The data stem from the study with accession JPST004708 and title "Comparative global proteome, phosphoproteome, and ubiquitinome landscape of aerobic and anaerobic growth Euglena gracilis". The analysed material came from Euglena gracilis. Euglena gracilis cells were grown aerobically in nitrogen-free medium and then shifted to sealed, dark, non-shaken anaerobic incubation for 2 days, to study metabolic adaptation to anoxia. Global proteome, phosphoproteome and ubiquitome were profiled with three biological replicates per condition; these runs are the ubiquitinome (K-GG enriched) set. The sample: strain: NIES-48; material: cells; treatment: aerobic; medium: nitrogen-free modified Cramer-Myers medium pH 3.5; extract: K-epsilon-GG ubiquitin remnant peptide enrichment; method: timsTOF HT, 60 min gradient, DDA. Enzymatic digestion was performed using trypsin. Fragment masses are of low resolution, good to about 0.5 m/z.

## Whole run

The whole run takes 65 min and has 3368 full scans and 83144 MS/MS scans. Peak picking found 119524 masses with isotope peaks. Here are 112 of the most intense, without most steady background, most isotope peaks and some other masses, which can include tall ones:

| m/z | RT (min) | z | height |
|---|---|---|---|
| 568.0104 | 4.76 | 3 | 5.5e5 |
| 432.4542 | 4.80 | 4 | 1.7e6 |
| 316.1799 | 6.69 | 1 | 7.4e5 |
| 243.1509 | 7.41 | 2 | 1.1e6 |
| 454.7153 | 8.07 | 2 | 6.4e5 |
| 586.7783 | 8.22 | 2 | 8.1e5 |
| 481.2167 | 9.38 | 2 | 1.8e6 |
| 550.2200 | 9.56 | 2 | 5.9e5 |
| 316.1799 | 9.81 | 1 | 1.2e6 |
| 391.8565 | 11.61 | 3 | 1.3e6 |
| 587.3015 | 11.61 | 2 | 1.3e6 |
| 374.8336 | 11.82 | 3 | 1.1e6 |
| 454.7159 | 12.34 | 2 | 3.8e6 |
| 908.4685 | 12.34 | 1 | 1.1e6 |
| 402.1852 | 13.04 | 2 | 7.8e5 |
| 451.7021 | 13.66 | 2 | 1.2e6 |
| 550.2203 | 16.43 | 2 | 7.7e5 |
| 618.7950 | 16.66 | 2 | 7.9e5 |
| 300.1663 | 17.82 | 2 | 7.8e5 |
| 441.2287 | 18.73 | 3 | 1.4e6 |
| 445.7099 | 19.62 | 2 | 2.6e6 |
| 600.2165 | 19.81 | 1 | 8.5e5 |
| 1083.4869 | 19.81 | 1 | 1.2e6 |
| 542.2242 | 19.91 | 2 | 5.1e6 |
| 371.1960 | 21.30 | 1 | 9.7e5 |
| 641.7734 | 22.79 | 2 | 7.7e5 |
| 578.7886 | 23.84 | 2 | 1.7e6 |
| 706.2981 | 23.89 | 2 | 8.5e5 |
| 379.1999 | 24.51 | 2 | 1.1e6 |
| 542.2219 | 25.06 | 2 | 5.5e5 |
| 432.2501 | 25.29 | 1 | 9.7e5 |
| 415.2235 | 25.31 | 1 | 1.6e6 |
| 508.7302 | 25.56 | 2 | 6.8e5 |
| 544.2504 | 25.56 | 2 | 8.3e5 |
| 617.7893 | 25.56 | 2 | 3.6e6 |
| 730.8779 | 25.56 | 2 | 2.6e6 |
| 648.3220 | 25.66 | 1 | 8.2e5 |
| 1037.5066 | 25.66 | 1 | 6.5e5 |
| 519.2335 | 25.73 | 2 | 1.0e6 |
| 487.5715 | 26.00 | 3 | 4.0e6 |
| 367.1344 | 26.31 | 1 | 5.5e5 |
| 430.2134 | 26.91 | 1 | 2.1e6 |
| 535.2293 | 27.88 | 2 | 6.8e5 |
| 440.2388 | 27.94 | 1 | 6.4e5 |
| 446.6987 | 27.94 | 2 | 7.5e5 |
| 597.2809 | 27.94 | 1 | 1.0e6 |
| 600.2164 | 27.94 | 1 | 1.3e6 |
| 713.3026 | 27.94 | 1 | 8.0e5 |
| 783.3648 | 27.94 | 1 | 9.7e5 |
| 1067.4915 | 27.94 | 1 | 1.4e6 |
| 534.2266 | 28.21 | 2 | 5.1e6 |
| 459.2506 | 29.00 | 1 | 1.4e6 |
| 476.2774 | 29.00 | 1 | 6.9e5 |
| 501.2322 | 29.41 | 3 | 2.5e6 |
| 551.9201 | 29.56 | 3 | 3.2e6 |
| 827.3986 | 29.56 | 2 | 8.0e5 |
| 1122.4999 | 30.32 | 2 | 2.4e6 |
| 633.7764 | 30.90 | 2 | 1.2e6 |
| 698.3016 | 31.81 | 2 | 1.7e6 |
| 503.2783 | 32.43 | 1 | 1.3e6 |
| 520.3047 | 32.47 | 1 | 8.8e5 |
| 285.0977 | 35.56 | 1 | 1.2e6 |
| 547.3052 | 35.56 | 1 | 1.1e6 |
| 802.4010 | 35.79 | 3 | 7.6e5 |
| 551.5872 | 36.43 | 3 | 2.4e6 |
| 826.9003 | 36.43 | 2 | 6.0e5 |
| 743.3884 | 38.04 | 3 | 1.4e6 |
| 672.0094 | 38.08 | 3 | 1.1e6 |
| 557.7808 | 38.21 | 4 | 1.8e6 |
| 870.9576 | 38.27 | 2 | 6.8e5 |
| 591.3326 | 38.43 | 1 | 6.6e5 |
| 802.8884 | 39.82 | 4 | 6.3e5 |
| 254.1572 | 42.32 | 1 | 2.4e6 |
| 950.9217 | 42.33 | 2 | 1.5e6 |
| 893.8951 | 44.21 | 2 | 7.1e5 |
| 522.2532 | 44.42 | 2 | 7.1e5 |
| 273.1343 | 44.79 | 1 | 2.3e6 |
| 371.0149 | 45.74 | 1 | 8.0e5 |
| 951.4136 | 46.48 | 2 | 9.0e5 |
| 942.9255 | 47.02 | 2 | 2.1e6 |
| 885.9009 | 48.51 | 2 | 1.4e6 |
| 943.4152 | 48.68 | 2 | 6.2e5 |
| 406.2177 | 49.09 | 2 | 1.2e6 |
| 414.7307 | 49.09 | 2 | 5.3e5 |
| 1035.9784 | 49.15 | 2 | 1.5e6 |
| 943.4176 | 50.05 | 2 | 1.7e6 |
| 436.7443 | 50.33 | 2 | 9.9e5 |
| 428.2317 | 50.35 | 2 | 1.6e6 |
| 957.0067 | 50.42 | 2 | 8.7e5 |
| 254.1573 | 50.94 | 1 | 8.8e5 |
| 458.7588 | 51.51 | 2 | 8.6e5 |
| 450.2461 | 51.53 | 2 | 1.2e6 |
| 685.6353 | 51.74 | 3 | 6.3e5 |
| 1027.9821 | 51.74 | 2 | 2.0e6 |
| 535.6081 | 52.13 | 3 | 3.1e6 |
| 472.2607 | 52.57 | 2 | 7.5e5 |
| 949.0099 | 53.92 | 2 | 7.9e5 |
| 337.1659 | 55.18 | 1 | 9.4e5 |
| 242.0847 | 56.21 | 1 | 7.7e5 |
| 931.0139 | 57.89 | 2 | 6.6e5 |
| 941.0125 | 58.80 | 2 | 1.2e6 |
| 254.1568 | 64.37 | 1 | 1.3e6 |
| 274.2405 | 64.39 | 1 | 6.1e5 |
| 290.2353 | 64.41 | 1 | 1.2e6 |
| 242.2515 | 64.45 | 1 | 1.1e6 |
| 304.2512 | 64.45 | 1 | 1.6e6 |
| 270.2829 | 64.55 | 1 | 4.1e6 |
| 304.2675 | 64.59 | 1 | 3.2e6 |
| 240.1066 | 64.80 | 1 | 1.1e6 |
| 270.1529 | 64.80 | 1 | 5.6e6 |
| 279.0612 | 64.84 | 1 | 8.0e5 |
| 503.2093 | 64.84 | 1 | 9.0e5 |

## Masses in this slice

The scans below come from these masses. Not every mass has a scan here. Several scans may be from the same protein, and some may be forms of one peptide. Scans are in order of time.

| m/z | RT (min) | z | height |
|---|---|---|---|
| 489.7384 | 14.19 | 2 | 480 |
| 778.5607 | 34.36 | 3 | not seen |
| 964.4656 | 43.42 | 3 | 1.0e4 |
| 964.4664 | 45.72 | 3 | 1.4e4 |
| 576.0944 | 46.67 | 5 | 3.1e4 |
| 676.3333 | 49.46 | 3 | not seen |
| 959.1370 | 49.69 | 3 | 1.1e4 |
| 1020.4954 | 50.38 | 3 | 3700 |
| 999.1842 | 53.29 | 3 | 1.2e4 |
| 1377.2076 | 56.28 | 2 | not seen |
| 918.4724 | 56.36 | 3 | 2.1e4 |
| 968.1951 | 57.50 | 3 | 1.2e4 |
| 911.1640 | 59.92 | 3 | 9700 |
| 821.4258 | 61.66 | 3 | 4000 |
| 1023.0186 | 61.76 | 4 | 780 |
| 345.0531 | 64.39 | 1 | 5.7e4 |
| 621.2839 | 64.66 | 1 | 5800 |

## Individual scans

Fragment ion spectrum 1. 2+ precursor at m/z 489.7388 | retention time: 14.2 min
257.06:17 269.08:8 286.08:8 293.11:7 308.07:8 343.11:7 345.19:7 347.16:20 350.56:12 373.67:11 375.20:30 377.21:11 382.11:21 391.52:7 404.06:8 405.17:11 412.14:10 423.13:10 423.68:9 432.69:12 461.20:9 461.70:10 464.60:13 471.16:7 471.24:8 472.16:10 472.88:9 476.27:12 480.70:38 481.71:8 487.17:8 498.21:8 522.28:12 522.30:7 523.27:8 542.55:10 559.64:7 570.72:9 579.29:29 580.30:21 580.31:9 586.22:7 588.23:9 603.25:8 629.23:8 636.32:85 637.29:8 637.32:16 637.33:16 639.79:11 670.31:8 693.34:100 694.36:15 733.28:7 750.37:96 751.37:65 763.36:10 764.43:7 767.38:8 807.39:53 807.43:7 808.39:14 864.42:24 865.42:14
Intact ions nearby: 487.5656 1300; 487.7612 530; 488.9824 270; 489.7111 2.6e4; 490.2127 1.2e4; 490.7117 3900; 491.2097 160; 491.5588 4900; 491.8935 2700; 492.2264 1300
Rank 1: GGGGGGGGFLSR [0.99]
From: Probable eukaryotic initiation factor 4A (DDX3B, A0AA51UAL8, Euglena gracilis)
Identified fragments:
ion	m/z
y3 +LSR	375.20
y4 +F	522.28
y5 +G	579.29
y6 +G	636.32
y7 +G	693.34
y7^2+	347.16
y8 +G	750.37
y9 +G	807.39
y10 +G	864.42
y10^2+	432.69
y11^2+ +G	461.20
b5	286.08
b6 +G	343.11
y8-NH3	733.28
b7-H2O	382.11
b9-H2O	586.22
precursor-H2O^2+	480.70
y6 iso1	637.29
y7 iso1	694.36
y10 iso1	865.42

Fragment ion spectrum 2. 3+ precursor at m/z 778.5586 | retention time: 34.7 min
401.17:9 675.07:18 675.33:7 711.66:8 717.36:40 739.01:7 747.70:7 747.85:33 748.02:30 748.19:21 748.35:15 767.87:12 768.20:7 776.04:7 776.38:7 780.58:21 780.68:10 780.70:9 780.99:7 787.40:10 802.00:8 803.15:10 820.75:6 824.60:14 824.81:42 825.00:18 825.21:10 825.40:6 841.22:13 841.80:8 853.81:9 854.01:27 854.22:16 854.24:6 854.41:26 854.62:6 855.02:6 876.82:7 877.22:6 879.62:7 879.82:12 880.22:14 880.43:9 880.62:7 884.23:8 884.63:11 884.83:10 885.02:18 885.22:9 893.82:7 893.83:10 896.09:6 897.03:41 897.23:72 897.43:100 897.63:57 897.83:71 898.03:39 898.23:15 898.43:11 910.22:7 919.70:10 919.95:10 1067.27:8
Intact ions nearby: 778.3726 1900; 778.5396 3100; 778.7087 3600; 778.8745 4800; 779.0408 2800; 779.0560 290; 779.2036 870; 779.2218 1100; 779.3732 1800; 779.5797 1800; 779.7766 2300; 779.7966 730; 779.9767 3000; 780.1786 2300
Rank 1: not identified

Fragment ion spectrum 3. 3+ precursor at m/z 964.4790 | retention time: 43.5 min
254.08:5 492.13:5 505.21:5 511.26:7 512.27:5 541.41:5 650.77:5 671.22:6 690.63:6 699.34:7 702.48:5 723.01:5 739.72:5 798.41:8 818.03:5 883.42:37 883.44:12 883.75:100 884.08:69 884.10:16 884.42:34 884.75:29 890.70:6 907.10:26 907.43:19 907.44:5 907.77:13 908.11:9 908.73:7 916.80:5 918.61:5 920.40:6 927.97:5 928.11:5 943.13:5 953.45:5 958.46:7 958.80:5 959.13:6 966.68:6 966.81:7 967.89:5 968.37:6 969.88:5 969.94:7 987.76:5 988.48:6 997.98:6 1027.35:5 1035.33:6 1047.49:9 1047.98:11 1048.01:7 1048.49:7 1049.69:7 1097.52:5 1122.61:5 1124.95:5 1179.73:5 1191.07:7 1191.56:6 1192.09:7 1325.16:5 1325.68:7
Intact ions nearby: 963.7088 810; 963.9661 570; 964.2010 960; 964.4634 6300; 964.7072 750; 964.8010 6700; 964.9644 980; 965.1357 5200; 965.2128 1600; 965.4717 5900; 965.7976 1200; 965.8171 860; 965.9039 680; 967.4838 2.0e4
Rank 1: unidentified

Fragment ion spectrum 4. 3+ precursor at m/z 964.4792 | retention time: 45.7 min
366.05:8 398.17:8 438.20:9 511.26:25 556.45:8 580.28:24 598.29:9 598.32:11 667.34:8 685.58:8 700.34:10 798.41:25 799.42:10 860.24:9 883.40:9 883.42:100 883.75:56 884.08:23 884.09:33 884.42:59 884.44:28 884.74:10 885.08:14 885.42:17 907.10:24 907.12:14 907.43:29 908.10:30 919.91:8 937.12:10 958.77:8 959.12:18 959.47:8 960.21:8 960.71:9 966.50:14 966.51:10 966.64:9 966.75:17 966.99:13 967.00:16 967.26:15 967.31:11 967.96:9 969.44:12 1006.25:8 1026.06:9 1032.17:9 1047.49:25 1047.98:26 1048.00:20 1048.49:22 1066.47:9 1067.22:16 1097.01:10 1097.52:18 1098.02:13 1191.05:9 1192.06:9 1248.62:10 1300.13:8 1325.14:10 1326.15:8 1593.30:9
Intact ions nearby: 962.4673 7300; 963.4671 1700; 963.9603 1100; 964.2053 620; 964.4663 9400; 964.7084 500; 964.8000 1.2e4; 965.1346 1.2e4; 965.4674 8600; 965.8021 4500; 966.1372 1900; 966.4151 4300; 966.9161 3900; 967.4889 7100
Rank 1: ATAPGLSTVGVVGMGAM[Oxidation]GHGIAQMTAAAGYK [0.40]; alternatively ATAPGLSTVGVVGMGAMGHGIAQM[Oxidation]TAAAGYK [0.25]; alternatively ATAPGLSTVGVVGM[Oxidation]GAMGHGIAQMTAAAGYK [0.25]
The site of the modification is ambiguous.
From: 3-hydroxyacyl-CoA dehydrogenase (Q84T13, Euglena gracilis)
Identified fragments for the first candidate:
ion	m/z
y4	438.20
y6 +AA	580.28
y19^2+	919.91
y20^2+ +V	969.44
y22^2+ +GV	1047.98
y25^2+ +STV	1191.05
y28^2+ +PGL	1325.14
y28^3+	883.42
y29^3+ +A	907.43
b5	398.17
b6 +L	511.26
b7 +S	598.32
b9 +TV	798.41
b16^2+	685.58
b20^2+	884.44
y23^2+ or b24-H2O^2+	1097.01
precursor-H2O^3+	958.77
b9 iso1	799.42

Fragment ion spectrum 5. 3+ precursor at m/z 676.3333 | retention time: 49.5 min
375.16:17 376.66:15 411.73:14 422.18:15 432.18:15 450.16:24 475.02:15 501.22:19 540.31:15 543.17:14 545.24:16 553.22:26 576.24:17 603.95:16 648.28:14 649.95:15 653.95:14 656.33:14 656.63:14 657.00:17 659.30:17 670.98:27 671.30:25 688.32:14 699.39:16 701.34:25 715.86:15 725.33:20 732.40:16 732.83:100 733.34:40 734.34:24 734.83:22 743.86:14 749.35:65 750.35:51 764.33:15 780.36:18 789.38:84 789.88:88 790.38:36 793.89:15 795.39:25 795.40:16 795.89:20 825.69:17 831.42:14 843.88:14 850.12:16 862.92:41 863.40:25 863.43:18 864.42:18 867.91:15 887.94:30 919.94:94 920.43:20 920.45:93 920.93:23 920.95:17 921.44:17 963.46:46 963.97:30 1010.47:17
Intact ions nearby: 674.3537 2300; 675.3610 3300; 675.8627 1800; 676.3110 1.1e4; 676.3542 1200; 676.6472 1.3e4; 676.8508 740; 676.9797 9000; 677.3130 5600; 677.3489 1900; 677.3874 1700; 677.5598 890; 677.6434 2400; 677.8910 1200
Rank 1: TSNFLGLHFFNPVQMM[Oxidation]K [0.50]; alternatively TSNFLGLHFFNPVQM[Oxidation]MK [0.50]
The site of the modification is ambiguous.
From: 3-hydroxyacyl-CoA dehydrogenase (Q84T13, Euglena gracilis)
Identified fragments for the first candidate:
ion	m/z
y4	553.22
y6 +PV	749.35
y7 +N	863.40
y8 +F	1010.47
y12^2+	732.83
y13^2+ +L	789.88
y14^2+ +F	862.92
y15^2+ +N	919.94
y16^2+ +S	963.46
b4	450.16
b7 +LGL	733.34
b12^2+	688.32
b5-H2O	545.24
a4	422.18
b7 iso1	734.34

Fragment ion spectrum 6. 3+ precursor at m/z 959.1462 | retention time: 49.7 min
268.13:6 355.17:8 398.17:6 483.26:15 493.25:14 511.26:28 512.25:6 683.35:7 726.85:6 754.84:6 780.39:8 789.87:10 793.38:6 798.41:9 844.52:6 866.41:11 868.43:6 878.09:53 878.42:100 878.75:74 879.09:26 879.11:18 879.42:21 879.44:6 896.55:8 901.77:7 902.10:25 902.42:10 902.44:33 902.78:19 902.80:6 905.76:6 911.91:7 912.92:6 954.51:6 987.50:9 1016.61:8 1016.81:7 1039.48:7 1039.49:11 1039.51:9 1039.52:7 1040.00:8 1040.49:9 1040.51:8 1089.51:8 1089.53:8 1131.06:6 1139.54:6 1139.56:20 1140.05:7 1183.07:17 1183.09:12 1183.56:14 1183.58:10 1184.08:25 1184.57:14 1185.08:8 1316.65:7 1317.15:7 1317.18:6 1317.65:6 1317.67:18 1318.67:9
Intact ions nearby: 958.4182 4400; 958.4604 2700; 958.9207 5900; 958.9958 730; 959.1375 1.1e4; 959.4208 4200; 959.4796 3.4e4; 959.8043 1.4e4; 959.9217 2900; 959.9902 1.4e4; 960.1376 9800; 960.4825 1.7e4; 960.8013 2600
Rank 1: ATAPGLSTVGVVGMGAMGHGIAQMTAAAGYK [0.90]
From: 3-hydroxyacyl-CoA dehydrogenase (Q84T13, Euglena gracilis)
Identified fragments:
ion	m/z
y16^2+	789.87
y19^2+ +GMG	911.91
y22^2+ +GVV	1039.49
y25^2+ +STV	1183.07
y28^2+ +PGL	1316.65
y28^3+	878.42
y29^3+ +A	902.10
b5	398.17
b6 +L	511.26
b9 +STV	798.41
b11 +GV	954.51
b26^2+	1184.08
b6-H2O	493.25
a6	483.26
b9-H2O or y16-H2O^2+	780.39
y24^2+ or b25-H2O^2+	1139.56
b6 iso1	512.25

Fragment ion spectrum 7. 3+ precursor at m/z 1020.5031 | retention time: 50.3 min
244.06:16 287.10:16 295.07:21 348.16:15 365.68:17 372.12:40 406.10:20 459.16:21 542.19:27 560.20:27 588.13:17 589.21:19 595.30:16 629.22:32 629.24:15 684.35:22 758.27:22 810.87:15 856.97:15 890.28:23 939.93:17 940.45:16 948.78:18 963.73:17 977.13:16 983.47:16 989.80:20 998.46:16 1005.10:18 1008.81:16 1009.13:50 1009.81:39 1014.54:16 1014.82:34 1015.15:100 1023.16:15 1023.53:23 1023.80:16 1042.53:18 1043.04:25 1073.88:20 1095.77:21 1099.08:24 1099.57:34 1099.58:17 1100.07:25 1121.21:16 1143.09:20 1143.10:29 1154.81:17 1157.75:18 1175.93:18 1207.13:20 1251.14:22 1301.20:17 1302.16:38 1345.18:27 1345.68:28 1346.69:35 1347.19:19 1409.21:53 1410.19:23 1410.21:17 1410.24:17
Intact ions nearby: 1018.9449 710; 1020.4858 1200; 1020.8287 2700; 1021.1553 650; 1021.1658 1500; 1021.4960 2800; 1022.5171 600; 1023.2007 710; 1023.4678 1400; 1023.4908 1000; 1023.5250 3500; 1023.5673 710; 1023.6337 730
Rank 1: NQESTSESINAWYAIALYGEATKNTAVK [0.90]
From: glucan endo-1,3-beta-D-glucosidase (ENG2, A0A8D4WX44, Euglena gracilis)
Identified fragments:
ion	m/z
y16^2+	856.97
y19^2+ +NAW	1043.04
y20^2+ +I	1099.57
y21^2+ +S	1143.10
y22^2+ +E	1207.13
y24^2+ +TS	1301.20
y26^2+ +ES	1409.21
b3 +NQE	372.12
b4 +S	459.16
b5 +T	560.20
b5-H2O	542.19
b6-H2O	629.22
b7-H2O	758.27
b17^2+ or y26^3+	939.93
precursor-H2O^3+	1014.82

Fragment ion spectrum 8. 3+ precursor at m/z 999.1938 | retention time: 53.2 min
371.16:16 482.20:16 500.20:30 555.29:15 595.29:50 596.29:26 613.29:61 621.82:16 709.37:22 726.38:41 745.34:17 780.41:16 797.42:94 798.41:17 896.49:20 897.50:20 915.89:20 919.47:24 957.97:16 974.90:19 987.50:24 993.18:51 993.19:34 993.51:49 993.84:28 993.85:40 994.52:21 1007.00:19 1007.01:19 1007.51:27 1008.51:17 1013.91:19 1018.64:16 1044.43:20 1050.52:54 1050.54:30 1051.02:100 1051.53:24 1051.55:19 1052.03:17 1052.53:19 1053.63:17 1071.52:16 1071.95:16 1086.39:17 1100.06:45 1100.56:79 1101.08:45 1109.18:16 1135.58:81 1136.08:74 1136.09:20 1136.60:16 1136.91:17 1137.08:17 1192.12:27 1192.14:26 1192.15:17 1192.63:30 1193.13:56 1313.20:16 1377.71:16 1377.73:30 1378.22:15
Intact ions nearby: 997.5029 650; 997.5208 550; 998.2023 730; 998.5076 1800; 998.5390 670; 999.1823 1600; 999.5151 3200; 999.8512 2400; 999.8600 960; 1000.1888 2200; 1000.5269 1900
Rank 1: EIGAELLAVSVDSQFSHLAWINTPRNK [0.90]
From: thioredoxin-dependent peroxiredoxin (prx1, W8VZ53, Euglena gracilis)
Identified fragments:
ion	m/z
y16^2+	957.97
y17^2+ +V	1007.51
y18^2+ +S	1051.02
y19^2+ +V	1100.56
y20^2+ +A	1135.58
y21^2+ +L	1192.12
y23^2+ +EL	1313.20
y25^2+ +GA	1377.71
b4	371.16
b5 +E	500.20
b6 +L	613.29
b7 +L	726.38
b8 +A	797.42
b9 +V	896.49
b15^2+	780.41
b5-H2O	482.20
b6-H2O	595.29
precursor-H2O^3+	993.18
b6-H2O iso1	596.29
b8 iso1	798.41

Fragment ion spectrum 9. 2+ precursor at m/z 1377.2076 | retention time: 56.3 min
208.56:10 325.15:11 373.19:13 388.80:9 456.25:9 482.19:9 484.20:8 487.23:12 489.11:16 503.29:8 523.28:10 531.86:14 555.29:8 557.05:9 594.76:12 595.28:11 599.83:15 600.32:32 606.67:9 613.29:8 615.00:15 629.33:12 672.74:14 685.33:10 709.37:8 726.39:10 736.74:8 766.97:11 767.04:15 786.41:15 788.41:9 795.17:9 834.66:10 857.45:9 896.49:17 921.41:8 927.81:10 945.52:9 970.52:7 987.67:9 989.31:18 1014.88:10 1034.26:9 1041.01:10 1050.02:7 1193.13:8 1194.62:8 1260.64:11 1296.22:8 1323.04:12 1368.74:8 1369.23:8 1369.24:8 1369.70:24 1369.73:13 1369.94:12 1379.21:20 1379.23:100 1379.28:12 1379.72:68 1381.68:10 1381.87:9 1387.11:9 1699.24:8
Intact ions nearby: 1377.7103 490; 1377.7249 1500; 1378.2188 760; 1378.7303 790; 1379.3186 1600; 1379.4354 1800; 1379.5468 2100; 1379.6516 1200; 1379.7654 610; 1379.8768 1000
Against scan 8, this peptide measures about 242.16 Da lighter. Shared peaks include that scan's b6, b7 and b9.
Rank 1: EIGAELLAVSVDSQFSHLAWINTPR [0.90]
From: thioredoxin-dependent peroxiredoxin (prx1, W8VZ53, Euglena gracilis)
Identified fragments:
ion	m/z
y3 +TPR	373.19
y4 +N	487.23
y5 +I	600.32
y6 +W	786.41
y7 +A	857.45
y8 +L	970.52
y10 +SH	1194.62
b6	613.29
b7 +L	726.39
b9 +AV	896.49
b5-H2O	482.19
b6-H2O	595.28
b7-NH3	709.37

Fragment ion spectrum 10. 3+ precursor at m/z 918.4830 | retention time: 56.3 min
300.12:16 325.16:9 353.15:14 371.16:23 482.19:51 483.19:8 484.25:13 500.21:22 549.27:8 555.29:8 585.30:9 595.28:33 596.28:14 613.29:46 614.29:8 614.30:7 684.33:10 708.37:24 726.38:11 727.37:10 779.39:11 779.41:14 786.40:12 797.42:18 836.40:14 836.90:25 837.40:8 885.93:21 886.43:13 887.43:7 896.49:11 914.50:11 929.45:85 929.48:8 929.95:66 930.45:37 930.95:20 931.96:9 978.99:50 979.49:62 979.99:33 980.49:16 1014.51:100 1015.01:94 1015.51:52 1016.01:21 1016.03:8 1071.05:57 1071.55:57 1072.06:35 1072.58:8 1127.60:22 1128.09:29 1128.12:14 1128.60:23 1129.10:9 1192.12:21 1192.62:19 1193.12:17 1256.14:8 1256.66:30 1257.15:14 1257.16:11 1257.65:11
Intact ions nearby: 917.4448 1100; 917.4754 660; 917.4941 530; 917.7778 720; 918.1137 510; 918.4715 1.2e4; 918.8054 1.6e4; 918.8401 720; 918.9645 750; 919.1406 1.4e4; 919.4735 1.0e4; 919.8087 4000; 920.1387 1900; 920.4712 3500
The same neutral mass as scan 9, in a different charge state and at about the same time. The peaks in common include scan 9's b6, b7, b9 and y6.
Rank 1: EIGAELLAVSVDSQFSHLAWINTPR [0.99]
From: thioredoxin-dependent peroxiredoxin (prx1, W8VZ53, Euglena gracilis)
Identified fragments:
ion	m/z
y6	786.40
y14^2+	836.90
y15^2+ +V	885.93
y16^2+ +S	929.45
y17^2+ +V	979.49
y18^2+ +A	1014.51
y19^2+ +L	1071.55
y20^2+ +L	1128.09
y21^2+ +E	1192.12
y23^2+ +GA	1256.14
b3 +EIG	300.12
b4 +A	371.16
b5 +E	500.21
b6 +L	613.29
b7 +L	726.38
b8 +A	797.42
b9 +V	896.49
b4-H2O	353.15
b5-H2O	482.19
b6-H2O	595.28
b7-H2O	708.37
b8-H2O or y13^2+	779.39
b5-H2O iso1	483.19
b6-H2O iso1	596.28
b6 iso1	614.29

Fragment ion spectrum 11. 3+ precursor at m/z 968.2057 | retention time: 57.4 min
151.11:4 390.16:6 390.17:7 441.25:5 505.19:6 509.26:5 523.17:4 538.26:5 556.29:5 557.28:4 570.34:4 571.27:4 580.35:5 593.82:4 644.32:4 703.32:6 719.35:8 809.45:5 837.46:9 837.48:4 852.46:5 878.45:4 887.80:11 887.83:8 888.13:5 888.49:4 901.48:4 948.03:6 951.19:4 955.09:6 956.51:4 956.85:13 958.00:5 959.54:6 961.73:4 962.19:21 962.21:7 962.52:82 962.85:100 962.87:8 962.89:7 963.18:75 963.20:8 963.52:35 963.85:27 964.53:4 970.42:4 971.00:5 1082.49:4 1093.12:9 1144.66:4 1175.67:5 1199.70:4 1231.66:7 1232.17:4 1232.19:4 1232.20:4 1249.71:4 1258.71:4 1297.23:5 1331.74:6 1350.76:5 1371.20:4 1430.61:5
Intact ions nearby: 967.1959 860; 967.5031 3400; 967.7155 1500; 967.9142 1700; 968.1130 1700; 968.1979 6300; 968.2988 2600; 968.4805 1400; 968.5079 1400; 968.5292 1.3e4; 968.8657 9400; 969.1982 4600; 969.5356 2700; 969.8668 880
Rank 1: QIAKDYGVLIEGAGVALRGLFIIDGEGK [0.90]
From: thioredoxin-dependent peroxiredoxin (prx1, W8VZ53, Euglena gracilis)
Identified fragments:
ion	m/z
y4	390.17
y5 +D	505.19
y8 +FII	878.45
y17^2+	837.46
y18^2+ +E	901.48
y22^2+	1093.12
y24^2+ +DY	1231.66
y26^3+ +AK	887.80
b4	441.25
b5 +D	556.29
b6 +Y	719.35
b12^2+	644.32
b19^2+	956.85
b23^2+	1199.70
b5-H2O	538.26
b9-H2O	970.42
precursor-H2O^3+	962.52

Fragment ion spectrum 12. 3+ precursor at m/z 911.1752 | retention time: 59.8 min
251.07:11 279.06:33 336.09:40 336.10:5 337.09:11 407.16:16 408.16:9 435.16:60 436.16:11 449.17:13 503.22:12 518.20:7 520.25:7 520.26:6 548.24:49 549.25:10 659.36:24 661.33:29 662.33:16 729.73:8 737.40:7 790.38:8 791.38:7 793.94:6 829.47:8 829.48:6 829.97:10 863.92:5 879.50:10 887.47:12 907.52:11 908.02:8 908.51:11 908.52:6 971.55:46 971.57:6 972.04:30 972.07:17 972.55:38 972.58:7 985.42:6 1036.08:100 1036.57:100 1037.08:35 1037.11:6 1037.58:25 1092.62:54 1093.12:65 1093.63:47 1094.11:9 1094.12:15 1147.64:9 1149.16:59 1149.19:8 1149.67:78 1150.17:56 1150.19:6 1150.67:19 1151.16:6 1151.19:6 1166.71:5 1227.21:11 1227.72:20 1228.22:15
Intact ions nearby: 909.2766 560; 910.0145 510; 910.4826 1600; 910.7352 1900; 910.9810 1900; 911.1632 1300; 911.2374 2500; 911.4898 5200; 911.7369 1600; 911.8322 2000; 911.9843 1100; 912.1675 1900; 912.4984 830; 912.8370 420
Rank 1: DYGVLIEGAGVALRGLFIIDGEGKLR [0.99]
From: thioredoxin-dependent peroxiredoxin (prx1, W8VZ53, Euglena gracilis)
Identified fragments:
ion	m/z
y6	659.36
y8 +ID	887.47
y10 +FI	1147.64
y13^2+ +RGL	737.40
y14^2+ +L	793.94
y15^2+ +A	829.97
y16^2+ +V	879.50
y17^2+ +G	907.52
y19^2+ +GA	971.55
y20^2+ +E	1036.57
y21^2+ +I	1093.12
y22^2+ +L	1149.16
y24^2+ +GV	1227.21
b2 +DY	279.06
b3 +G	336.09
b4 +V	435.16
b5 +L	548.24
b6 +I	661.33
b7 +E	790.38
a2	251.07
a4	407.16
a5	520.25
b4 iso1	436.16
b5 iso1	549.25
b6 iso1	662.33

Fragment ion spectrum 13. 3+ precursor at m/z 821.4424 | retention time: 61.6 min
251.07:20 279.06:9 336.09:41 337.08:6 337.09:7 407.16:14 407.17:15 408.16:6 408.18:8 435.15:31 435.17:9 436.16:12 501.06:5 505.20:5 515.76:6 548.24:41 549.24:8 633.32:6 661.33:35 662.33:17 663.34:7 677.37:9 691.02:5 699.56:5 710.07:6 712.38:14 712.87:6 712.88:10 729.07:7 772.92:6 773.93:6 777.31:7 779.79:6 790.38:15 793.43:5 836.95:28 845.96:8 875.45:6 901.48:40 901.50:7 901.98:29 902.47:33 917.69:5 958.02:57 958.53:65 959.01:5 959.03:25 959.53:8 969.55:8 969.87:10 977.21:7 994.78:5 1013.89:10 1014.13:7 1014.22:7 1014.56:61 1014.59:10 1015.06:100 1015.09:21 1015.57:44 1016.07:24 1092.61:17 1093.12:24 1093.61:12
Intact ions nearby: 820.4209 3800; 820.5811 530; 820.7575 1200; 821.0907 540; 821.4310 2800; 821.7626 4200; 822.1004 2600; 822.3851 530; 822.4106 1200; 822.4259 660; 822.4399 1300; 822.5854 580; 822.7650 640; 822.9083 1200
Relative to scan 12, this peptide measures about 269.20 Da lighter. The peaks in common include scan 12's b2, b3, b4, b5, b6 and b7. Moved by the same mass, divided by the ion's charge: scan 12's y17^2+ to 772.92 (y15^2+ here), y19^2+ to 836.95 (y17^2+ here), y20^2+ to 901.48 (y18^2+ here), y21^2+ to 958.53 (y19^2+ here).
Rank 1: DYGVLIEGAGVALRGLFIIDGEGK [0.90]
From: thioredoxin-dependent peroxiredoxin (prx1, W8VZ53, Euglena gracilis)
Identified fragments:
ion	m/z
y5	505.20
y15^2+	772.92
y17^2+ +GA	836.95
y18^2+ +E	901.48
y19^2+ +I	958.53
y20^2+ +L	1015.06
y22^2+ +GV	1093.12
b2 +DY	279.06
b3 +G	336.09
b4 +V	435.15
b5 +L	548.24
b6 +I	661.33
b7 +E	790.38
a2	251.07
a4	407.17
b5 iso1	549.24
b6 iso1	662.33

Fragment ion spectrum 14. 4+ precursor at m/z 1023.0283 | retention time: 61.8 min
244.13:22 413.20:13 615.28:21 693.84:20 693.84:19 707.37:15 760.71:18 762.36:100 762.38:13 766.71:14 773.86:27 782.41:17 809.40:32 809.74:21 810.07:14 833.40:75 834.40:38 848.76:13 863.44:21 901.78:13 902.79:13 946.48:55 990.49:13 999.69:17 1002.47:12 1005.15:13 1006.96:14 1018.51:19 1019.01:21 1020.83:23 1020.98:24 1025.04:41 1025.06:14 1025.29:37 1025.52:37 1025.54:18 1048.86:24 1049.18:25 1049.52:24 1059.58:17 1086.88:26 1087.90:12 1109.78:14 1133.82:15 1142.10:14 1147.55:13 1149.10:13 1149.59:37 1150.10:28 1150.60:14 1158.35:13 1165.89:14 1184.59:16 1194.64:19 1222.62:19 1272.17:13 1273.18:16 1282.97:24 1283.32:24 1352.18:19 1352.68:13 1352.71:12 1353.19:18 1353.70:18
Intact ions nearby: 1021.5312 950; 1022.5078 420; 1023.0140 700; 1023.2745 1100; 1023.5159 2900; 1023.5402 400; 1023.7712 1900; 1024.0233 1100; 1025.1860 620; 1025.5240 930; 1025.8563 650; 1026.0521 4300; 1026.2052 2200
Rank 1: LSDYKGKYVVLFFYPLDFTFVC[Carbamidomethyl]PTEIIAFNDAAPK [0.90]
From: thioredoxin-dependent peroxiredoxin (prx1, W8VZ53, Euglena gracilis)
Identified fragments:
ion	m/z
y2 +PK	244.13
y6	615.28
y7 +F	762.36
y8 +A	833.40
y9 +I	946.48
y10 +I	1059.58
y13^2+ +PTE	693.84
y14^2+ +C[Carbamidomethyl]	773.86
y18^2+	1020.98
b12^2+	707.37
b17^2+	1025.04
b19^2+ +FT	1149.59
b19^3+	766.71
b20^2+ +F	1222.62
b21^2+ +V	1272.17
b21^3+	848.76
b22^2+ +C[Carbamidomethyl]	1352.18
b26^3+	1048.86
b33^3+	1282.97
precursor-H2O^4+	1018.51
y8 iso1	834.40

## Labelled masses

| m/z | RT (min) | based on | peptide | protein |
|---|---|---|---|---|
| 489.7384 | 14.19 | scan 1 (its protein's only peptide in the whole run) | GGGGGGGGFLSR | DDX3B (rests on one peptide) |
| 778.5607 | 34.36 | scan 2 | unlabelled | - |
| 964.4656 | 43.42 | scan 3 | unlabelled | - |
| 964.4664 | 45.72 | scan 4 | ATAPGLSTVGVVGMGAM[Oxidation]GHGIAQMTAAAGYK (site uncertain) | 3-hydroxyacyl-CoA dehydrogenase (Q84T13) |
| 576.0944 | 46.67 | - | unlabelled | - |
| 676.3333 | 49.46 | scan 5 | TSNFLGLHFFNPVQMM[Oxidation]K (site uncertain) | 3-hydroxyacyl-CoA dehydrogenase (Q84T13) |
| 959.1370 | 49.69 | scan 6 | ATAPGLSTVGVVGMGAMGHGIAQMTAAAGYK | 3-hydroxyacyl-CoA dehydrogenase (Q84T13) |
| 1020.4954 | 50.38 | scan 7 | NQESTSESINAWYAIALYGEATKNTAVK | ENG2 |
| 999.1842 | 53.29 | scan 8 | EIGAELLAVSVDSQFSHLAWINTPRNK | prx1 |
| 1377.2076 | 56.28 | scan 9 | EIGAELLAVSVDSQFSHLAWINTPR | prx1 |
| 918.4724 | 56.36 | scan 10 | EIGAELLAVSVDSQFSHLAWINTPR | prx1 |
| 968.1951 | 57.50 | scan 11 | QIAKDYGVLIEGAGVALRGLFIIDGEGK | prx1 |
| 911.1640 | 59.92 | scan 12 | DYGVLIEGAGVALRGLFIIDGEGKLR | prx1 |
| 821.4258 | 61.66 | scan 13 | DYGVLIEGAGVALRGLFIIDGEGK | prx1 |
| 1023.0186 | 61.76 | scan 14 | LSDYKGKYVVLFFYPLDFTFVC[Carbamidomethyl]PTEIIAFNDAAPK | prx1 |
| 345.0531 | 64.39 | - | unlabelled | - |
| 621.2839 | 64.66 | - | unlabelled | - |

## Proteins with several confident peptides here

- Scans 4, 5 and 6: 2 peptides of 3-hydroxyacyl-CoA dehydrogenase (Q84T13, Euglena gracilis). These scans cover residues 17-47 and 160-176 of its 320 residues.
- Scans 8, 9, 10, 11, 12, 13 and 14: 6 peptides of thioredoxin-dependent peroxiredoxin (prx1, W8VZ53, Euglena gracilis). These scans cover residues 27-61, 64-90 and 107-136 of its 195 residues.